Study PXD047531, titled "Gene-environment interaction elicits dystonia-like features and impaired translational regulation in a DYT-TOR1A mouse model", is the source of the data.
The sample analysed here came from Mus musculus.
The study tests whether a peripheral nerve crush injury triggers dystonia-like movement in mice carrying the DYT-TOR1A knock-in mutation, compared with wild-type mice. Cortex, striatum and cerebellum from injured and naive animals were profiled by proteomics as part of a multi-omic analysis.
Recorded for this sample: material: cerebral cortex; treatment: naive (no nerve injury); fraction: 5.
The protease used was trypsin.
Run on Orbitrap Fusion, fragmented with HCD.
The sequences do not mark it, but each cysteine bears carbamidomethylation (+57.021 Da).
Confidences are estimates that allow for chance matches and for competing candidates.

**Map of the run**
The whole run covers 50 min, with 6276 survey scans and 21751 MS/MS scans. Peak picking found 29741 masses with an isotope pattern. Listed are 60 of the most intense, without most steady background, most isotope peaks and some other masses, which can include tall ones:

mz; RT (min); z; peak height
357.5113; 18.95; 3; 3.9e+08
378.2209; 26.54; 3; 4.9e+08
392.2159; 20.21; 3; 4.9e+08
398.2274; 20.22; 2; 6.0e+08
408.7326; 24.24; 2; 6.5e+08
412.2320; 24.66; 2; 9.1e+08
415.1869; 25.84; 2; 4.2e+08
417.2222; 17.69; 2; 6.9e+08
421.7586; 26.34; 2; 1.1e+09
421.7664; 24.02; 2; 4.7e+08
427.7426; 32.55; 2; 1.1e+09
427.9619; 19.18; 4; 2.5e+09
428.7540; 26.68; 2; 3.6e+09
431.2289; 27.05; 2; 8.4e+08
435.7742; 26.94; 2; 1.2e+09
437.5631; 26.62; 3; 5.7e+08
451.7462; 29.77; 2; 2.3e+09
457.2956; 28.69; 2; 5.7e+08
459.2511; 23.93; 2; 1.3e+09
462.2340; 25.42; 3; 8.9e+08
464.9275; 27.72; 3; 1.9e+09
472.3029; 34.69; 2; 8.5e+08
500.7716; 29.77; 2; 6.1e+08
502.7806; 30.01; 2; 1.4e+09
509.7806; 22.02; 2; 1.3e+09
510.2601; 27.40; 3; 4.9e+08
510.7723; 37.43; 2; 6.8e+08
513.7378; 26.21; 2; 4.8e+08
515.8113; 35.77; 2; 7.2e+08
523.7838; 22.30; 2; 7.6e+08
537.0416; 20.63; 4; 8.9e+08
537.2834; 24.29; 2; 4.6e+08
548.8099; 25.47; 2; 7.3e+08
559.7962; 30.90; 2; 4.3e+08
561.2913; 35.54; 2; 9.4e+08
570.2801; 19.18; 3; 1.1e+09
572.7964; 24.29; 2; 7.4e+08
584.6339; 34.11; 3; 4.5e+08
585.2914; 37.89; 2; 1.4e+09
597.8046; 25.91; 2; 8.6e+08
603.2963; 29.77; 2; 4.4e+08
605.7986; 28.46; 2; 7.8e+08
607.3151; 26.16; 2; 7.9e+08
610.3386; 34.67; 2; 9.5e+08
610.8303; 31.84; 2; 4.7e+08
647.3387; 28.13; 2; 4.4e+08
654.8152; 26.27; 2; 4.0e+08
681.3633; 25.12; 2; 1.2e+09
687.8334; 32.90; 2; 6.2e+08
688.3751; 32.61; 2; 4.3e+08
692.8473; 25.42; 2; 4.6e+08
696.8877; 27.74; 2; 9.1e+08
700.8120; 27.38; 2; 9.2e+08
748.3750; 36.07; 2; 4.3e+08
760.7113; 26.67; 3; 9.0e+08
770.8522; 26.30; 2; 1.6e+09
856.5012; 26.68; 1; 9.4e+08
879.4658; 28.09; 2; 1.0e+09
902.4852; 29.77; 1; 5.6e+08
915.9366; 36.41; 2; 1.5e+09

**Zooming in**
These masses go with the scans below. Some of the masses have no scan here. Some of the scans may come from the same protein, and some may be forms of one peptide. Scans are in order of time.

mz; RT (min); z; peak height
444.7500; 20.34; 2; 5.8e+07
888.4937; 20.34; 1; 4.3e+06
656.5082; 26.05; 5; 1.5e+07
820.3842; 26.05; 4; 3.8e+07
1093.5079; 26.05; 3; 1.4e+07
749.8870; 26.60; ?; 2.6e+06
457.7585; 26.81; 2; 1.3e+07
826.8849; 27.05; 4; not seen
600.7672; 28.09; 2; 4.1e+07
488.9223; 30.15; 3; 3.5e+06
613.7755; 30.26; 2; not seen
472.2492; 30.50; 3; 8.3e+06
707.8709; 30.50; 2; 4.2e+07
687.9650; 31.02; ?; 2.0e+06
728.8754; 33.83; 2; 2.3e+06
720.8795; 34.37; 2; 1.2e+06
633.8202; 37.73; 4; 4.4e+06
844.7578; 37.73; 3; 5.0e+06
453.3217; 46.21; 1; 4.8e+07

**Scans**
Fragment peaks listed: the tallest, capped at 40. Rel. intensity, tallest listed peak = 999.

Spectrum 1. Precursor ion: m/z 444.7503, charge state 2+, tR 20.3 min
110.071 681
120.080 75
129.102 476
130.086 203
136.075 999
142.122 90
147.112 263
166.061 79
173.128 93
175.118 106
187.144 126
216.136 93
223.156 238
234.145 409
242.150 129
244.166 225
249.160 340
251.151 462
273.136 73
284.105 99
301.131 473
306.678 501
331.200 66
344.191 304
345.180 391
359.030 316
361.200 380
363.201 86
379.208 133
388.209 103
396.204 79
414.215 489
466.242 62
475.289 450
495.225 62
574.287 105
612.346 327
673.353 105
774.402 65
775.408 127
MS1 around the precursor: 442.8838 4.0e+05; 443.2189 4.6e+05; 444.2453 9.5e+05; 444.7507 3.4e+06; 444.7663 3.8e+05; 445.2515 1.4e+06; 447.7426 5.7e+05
Top candidate: IYHLQSK
Confidence in the match: high
Source protein: Phosphatidylinositol transfer protein alpha isoform (Pitpna, P53810)
Interpreted peaks:
- 136.075: immonium Y
- 110.071: immonium H
- 306.678: y5(2+)
- 414.215: b3
- 129.102: y1-H2O
- 301.131: YH internal
- 251.151: HL internal
- 475.289: y4
- 234.145: y2
- 345.180: y3-NH3
- 249.160: a2
- 612.346: y5
- 344.191: y3-H2O
- 147.112: y1
- 223.156: HL-CO internal
- 130.086: y1-NH3
- 379.208: y6-H2O(2+)
- 242.150: LQ internal
- 775.408: y6
- 388.209: y6(2+)
- 216.136: y2-H2O
- 396.204: b3-H2O
- 273.136: YH-CO internal
- 466.242: HLQS internal

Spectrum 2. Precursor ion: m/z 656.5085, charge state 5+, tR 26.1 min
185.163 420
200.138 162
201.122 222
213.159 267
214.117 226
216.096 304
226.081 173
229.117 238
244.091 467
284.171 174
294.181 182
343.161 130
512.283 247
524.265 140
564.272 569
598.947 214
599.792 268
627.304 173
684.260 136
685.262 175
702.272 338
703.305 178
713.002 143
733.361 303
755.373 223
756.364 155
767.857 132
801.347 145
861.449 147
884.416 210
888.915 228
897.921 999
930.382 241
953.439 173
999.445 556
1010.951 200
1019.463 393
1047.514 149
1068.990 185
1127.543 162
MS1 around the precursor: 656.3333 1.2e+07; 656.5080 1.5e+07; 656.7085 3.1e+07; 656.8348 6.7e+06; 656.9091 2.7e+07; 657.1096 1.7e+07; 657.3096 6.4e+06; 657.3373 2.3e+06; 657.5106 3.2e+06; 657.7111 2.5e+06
Top candidate: NETGGGEGVEVLVNEPYEKDDGEKGQYTHK
Confidence in the match: fairly high
Source protein: Phosphatidylinositol transfer protein alpha isoform (Pitpna, P53810)
Interpreted peaks:
- 897.921: y15(2+)
- 244.091: b2
- 185.163: VL-CO internal
- 1019.463: y17(2+)
- 702.272: b8
- 216.096: a2
- 733.361: y6
- 213.159: VL internal
- 930.382: b10
- 229.117: VE internal
- 888.915: y15-H2O(2+)
- 214.117: VN internal
- 201.122: VE-CO internal
- 598.947: y15(3+)
- 1010.951: y17-NH3(2+)
- 1068.990: y18(2+)
- 284.171: y2
- 226.081: b2-H2O
- 953.439: y16-H2O(2+)
- 1047.514: y9
- 861.449: y7
- 801.347: b9
- 713.002: y18(3+)
- 524.265: y9(2+)
- 684.260: b8-H2O
- 767.857: y13(2+)
- 343.161: VNE internal

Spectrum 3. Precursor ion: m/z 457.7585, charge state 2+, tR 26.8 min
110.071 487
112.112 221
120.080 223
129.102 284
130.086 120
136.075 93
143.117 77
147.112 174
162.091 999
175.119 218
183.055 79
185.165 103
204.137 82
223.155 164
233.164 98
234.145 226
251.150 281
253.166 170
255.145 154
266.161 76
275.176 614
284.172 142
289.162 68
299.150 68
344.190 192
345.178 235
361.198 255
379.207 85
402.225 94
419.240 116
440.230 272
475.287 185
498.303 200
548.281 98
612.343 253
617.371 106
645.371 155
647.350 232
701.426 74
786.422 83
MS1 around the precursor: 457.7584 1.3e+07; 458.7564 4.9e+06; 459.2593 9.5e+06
Compared with scan 1, this peptide measures about 26.02 Da heavier. The peaks in common include that scan's y1, y2, y4 and y5. Shifted by that mass: that scan's b3 to 440.230.
Top candidate: [Delta:H(2)C(2)]-IYHLQSK
Confidence in the match: fairly high
Source protein: Phosphatidylinositol transfer protein alpha isoform (Pitpna, P53810)
Interpreted peaks:
- 275.176: a2
- 110.071: immonium H
- 129.102: y1-H2O
- 251.150: HL internal
- 440.230: b3
- 612.343: y5
- 345.178: y3-NH3
- 234.145: y2
- 112.112: a1
- 344.190: y3-H2O
- 475.287: y4
- 147.112: y1
- 223.155: HL-CO internal
- 130.086: y1-NH3
- 136.075: immonium Y
- 379.207: y6-H2O(2+)

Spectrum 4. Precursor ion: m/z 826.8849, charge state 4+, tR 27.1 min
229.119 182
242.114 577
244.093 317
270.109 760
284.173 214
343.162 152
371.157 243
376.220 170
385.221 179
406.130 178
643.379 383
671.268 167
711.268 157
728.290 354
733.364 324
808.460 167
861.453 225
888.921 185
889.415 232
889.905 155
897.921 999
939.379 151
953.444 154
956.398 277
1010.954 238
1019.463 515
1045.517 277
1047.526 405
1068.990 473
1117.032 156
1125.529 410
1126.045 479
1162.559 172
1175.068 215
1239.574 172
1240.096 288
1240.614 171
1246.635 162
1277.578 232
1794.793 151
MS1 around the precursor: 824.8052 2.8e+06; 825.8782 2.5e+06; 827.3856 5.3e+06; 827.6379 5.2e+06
Against scan 2, this peptide measures about 26.00 Da heavier. Recurring here: that scan's y2, y6, y7, y9, y15(2+), y17(2+) and y18(2+). Moved by the same mass: that scan's b8 to 728.290, b10 to 956.398.
Top candidate: [Delta:H(2)C(2)]-NETGGGEGVEVLVNEPYEKDDGEKGQYTHK
Confidence in the match: fairly high
Source protein: Phosphatidylinositol transfer protein alpha isoform (Pitpna, P53810)
Interpreted peaks:
- 897.921: y15(2+)
- 270.109: b2
- 242.114: a2
- 1019.463: y17(2+)
- 1068.990: y18(2+)
- 1047.526: y9
- 728.290: b8
- 733.364: y6
- 244.093: NE internal
- 956.398: b10
- 371.157: b3
- 1010.954: y17-NH3(2+)
- 889.415: y15-NH3(2+)
- 1277.578: y11
- 861.453: y7
- 1175.068: y20(2+)
- 284.173: y2
- 888.921: y15-H2O(2+)
- 229.119: VE internal
- 385.221: y3
- 1162.559: y10
- 671.268: b7
- 1117.032: y19-NH3(2+)
- 953.444: y16-H2O(2+)
- 343.162: a3
- 939.379: b10-NH3

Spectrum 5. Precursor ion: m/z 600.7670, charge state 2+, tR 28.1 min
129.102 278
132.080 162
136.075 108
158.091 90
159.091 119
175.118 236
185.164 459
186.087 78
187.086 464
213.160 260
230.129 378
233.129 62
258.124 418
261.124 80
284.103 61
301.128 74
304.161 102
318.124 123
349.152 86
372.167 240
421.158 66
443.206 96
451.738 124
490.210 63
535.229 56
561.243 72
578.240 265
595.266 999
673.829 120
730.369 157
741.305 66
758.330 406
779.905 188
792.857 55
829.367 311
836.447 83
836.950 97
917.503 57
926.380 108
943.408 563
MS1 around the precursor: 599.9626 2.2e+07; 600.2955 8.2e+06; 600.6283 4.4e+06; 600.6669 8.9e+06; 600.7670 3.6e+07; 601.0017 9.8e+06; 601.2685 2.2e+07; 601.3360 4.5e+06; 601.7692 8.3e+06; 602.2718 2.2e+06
Top candidate: AWNAYPYCR
Confidence in the match: high
Source protein: Phosphatidylinositol transfer protein alpha isoform (Pitpna, P53810) (or a close relative)
Interpreted peaks:
- 595.266: y4
- 943.408: y7
- 258.124: b2
- 758.330: y5
- 230.129: a2
- 829.367: y6
- 578.240: y4-NH3
- 372.167: b3
- 175.118: y1
- 318.124: y2-NH3
- 159.091: immonium W
- 136.075: immonium Y
- 926.380: y7-NH3
- 443.206: b4
- 158.091: y1-NH3
- 349.152: NAY internal
- 261.124: YP internal
- 186.087: NA internal
- 301.128: WN internal
- 741.305: y5-NH3
- 233.129: YP-CO internal
- 535.229: WNAY internal

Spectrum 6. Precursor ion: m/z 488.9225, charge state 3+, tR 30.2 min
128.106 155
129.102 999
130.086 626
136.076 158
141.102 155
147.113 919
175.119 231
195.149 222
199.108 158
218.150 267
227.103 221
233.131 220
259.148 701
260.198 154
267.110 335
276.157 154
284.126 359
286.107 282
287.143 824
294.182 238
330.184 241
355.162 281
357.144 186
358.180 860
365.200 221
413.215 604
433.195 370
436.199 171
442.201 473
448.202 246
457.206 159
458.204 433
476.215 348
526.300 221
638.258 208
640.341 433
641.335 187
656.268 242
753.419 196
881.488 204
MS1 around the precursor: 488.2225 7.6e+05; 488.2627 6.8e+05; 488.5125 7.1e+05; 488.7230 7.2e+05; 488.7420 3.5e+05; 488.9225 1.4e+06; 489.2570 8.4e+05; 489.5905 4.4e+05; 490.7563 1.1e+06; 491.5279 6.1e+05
Top candidate: [Delta:H(2)C(2)]-M[Oxidation]LAPEGALNIHEK
Confidence in the match: fairly high
Source protein: Phosphatidylinositol transfer protein alpha isoform (Pitpna, P53810)
Interpreted peaks:
- 129.102: y1-H2O
- 147.113: y1
- 358.180: b3
- 287.143: b2
- 259.148: a2
- 130.086: y1-NH3
- 413.215: y3
- 640.341: y5
- 284.126: PEG internal
- 267.110: HE internal
- 355.162: APEG internal
- 330.184: a3
- 294.182: b3-CH4SO
- 227.103: PE internal
- 526.300: y4
- 881.488: y8
- 753.419: y6
- 199.108: PE-CO internal
- 276.157: y2

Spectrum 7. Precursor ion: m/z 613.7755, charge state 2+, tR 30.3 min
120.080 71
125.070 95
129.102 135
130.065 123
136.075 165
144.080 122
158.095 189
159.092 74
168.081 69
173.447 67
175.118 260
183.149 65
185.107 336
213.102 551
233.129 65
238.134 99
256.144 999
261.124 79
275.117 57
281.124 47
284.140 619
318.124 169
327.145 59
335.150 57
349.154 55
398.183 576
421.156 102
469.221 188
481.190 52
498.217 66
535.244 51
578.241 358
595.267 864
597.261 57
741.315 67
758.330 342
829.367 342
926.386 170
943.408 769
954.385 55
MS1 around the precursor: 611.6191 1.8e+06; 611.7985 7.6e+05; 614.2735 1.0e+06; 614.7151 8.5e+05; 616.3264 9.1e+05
Against scan 5, the neutral mass is about 26.02 Da heavier. The peaks in common include that scan's y1, y4, y5, y6 and y7. Shifted by that mass: scan 5's b2 to 284.140, b3 to 398.183, b4 to 469.221.
Top candidate: [Delta:H(2)C(2)]-AWNAYPYCR
Confidence in the match: fairly high
Source protein: Phosphatidylinositol transfer protein alpha isoform (Pitpna, P53810) (or a close relative)
Interpreted peaks:
- 256.144: a2
- 595.267: y4
- 943.408: y7
- 284.140: b2
- 398.183: b3
- 578.241: y4-NH3
- 758.330: y5
- 829.367: y6
- 175.118: y1
- 158.095: y1-NH3
- 469.221: b4
- 926.386: y7-NH3
- 318.124: y2-NH3
- 136.075: immonium Y
- 421.156: PYC internal
- 261.124: YP internal
- 159.092: immonium W
- 498.217: y3
- 233.129: YP-CO internal
- 335.150: y2
- 349.154: NAY internal
- 481.190: y3-NH3

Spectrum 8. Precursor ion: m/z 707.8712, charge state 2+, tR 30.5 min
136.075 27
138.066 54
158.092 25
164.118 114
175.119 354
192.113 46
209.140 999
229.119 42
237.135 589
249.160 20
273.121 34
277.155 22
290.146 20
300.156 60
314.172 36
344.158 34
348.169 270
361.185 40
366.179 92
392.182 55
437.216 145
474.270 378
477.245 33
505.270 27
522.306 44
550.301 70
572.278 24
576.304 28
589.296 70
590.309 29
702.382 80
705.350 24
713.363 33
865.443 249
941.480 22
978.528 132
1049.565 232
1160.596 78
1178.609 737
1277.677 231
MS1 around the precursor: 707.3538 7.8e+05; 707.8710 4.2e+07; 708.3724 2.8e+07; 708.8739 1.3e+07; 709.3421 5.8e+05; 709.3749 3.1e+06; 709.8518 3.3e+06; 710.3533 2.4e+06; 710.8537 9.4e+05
Top candidate: HVEAIYIDIADR
Confidence in the match: high
Source protein: Phosphatidylinositol transfer protein alpha isoform (Pitpna, P53810)
Interpreted peaks:
- 209.140: a2
- 1178.609: y10
- 237.135: b2
- 474.270: y4
- 175.119: y1
- 348.169: b3-H2O
- 865.443: y7
- 1049.565: y9
- 1277.677: y11
- 437.216: b4
- 978.528: y8
- 366.179: b3
- 702.382: y6
- 1160.596: y10-H2O
- 550.301: b5
- 589.296: y5
- 300.156: VEA internal
- 392.182: YID internal
- 522.306: a5
- 229.119: VE internal
- 361.185: y3
- 314.172: EAI internal
- 344.158: y3-NH3
- 273.121: y2-NH3
- 713.363: b6
- 136.075: immonium Y
- 505.270: IYID internal
- 158.092: y1-NH3
- 941.480: b8
- 277.155: IY internal
- 290.146: y2
- 249.160: IY-CO internal

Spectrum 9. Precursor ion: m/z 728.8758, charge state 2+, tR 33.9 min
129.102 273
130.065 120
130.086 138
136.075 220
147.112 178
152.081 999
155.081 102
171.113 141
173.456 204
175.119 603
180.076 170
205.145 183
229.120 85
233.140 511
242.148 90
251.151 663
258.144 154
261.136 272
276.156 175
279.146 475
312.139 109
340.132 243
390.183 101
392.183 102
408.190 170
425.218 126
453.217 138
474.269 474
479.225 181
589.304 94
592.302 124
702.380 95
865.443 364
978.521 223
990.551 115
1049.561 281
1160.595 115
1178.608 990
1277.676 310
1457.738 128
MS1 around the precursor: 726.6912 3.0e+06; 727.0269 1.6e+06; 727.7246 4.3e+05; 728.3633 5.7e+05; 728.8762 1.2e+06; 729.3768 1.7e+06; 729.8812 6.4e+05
Compared with scan 8, this peptide measures about 42.01 Da heavier. Recurring here: scan 8's y4, y5, y6, y7, y8, y9, y10 and y11. Moved by the same mass: scan 8's b2 to 279.146, b3 to 408.190, b4 to 479.225, b5 to 592.302.
Top candidate: [Acetyl]-HVEAIYIDIADR
Confidence in the match: fairly high
Source protein: Phosphatidylinositol transfer protein alpha isoform (Pitpna, P53810)
Interpreted peaks:
- 152.081: a1
- 1178.608: y10
- 251.151: a2
- 175.119: y1
- 279.146: b2
- 474.269: y4
- 865.443: y7
- 1277.676: y11
- 1049.561: y9
- 261.136: b2-H2O
- 978.521: y8
- 136.075: immonium Y
- 479.225: b4
- 180.076: b1
- 408.190: b3
- 592.302: b5
- 1160.595: y10-H2O
- 392.183: YID internal
- 390.183: b3-H2O
- 702.380: y6
- 589.304: y5
- 229.120: VE internal

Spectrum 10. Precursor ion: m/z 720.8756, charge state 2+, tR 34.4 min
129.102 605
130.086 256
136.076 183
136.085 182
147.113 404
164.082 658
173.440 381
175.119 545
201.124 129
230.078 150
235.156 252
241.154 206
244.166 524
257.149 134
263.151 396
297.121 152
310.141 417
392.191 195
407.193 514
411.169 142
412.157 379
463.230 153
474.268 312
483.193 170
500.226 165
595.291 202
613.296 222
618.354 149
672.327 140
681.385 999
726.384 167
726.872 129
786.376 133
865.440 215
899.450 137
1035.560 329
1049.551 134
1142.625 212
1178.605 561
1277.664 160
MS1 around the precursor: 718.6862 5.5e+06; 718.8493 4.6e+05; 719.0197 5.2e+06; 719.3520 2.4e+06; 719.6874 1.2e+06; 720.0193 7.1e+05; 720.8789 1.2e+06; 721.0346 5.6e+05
Relative to scan 8, the neutral mass is about 26.01 Da heavier. The peaks in common include scan 8's y1, y4, y7, y9, y10 and y11. Moved by the same mass: that scan's b2 to 263.151, b3 to 392.191, b4 to 463.230.
Top candidate: [Delta:H(2)C(2)]-HVEAIYIDIADR
Confidence in the match: medium
Source protein: Phosphatidylinositol transfer protein alpha isoform (Pitpna, P53810), if the peptide is right
Interpreted peaks:
- 164.082: b1
- 1178.605: y10
- 175.119: y1
- 263.151: b2
- 474.268: y4
- 235.156: a2
- 865.440: y7
- 392.191: b3
- 136.076: immonium Y
- 136.085: a1
- 1277.664: y11
- 463.230: b4
- 1049.551: y9

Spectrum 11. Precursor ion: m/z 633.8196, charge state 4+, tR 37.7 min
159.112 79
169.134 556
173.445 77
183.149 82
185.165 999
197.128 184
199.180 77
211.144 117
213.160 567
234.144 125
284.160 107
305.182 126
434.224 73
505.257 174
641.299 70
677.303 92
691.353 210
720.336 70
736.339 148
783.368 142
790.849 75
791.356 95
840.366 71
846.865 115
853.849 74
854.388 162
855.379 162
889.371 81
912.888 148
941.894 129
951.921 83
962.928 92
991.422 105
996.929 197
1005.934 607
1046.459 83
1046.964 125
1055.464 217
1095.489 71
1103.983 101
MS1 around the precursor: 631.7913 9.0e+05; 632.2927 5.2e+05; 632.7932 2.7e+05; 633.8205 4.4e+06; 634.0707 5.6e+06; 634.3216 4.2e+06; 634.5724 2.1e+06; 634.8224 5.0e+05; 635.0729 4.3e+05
Top candidate: VILPVSVDEYQVGQLYSVAEASK with a calcium ion in place of two protons (+37.947 Da) (unlocalised)
Confidence in the match: low
Source protein: Phosphatidylinositol transfer protein alpha isoform (Pitpna, P53810), if the peptide is right
Interpreted peaks:
- 185.165: a2
- 1005.934: y18(2+)
- 213.160: b2
- 169.134: PV-CO internal
- 1055.464: y19(2+)
- 691.353: y7
- 996.929: y18-H2O(2+)
- 197.128: PV internal
- 505.257: y5
- 855.379: y15(2+)
- 912.888: y16(2+)
- 305.182: y3
- 234.144: y2
- 1046.964: y19-NH3(2+)
- 211.144: LP internal
- 846.865: y15-NH3(2+)
- 284.160: PVS internal
- 1103.983: y20(2+)
- 1046.459: y19-H2O(2+)
- 183.149: LP-CO internal
- 434.224: y4
- 1095.489: y20-NH3(2+)

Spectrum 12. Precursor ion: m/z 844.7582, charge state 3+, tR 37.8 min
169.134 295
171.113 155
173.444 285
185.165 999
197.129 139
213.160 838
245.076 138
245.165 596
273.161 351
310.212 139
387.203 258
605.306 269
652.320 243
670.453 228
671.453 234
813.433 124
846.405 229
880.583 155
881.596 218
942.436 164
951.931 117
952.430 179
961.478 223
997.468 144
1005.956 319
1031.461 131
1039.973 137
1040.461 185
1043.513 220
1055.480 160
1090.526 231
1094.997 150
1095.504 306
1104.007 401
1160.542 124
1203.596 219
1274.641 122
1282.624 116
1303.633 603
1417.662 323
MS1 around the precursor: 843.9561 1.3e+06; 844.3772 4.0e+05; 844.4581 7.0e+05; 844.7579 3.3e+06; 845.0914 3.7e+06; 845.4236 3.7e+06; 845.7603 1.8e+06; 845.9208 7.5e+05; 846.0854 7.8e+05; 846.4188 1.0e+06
Top candidate: unidentified

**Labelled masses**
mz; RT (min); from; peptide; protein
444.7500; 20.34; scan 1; IYHLQSK; Pitpna
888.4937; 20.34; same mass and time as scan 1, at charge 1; IYHLQSK; Pitpna
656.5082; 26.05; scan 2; NETGGGEGVEVLVNEPYEKDDGEKGQYTHK; Pitpna
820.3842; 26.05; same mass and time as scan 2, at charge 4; NETGGGEGVEVLVNEPYEKDDGEKGQYTHK; Pitpna
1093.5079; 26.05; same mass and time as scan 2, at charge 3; NETGGGEGVEVLVNEPYEKDDGEKGQYTHK; Pitpna
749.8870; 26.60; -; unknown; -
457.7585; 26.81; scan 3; [Delta:H(2)C(2)]-IYHLQSK; Pitpna
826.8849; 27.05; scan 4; [Delta:H(2)C(2)]-NETGGGEGVEVLVNEPYEKDDGEKGQYTHK; Pitpna
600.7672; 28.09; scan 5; AWNAYPYCR; Pitpna (or a close relative)
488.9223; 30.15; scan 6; [Delta:H(2)C(2)]-M[Oxidation]LAPEGALNIHEK; Pitpna
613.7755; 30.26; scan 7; [Delta:H(2)C(2)]-AWNAYPYCR; Pitpna (or a close relative)
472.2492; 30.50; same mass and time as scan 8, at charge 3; HVEAIYIDIADR; Pitpna
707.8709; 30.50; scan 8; HVEAIYIDIADR; Pitpna
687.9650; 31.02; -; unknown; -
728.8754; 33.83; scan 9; [Acetyl]-HVEAIYIDIADR; Pitpna
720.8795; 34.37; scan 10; [Delta:H(2)C(2)]-HVEAIYIDIADR (uncertain); Pitpna, if the peptide is right
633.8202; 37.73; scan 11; VILPVSVDEYQVGQLYSVAEASK, carrying a calcium ion in place of two protons (+37.947 Da) at an undetermined site (only a guess); Pitpna, if the peptide is right
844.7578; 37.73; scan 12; unknown; -
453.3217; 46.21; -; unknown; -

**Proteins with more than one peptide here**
- Scans 1, 2, 3, 4, 5, 6, 7, 8 and 9: 5 peptides of Phosphatidylinositol transfer protein alpha isoform (Pitpna, P53810). These scans cover residues 32-68, 75-96 and 136-147 of its 271 residues. 1 of the peptides could also come from a close relative. Scans 10 and 11 may belong here too.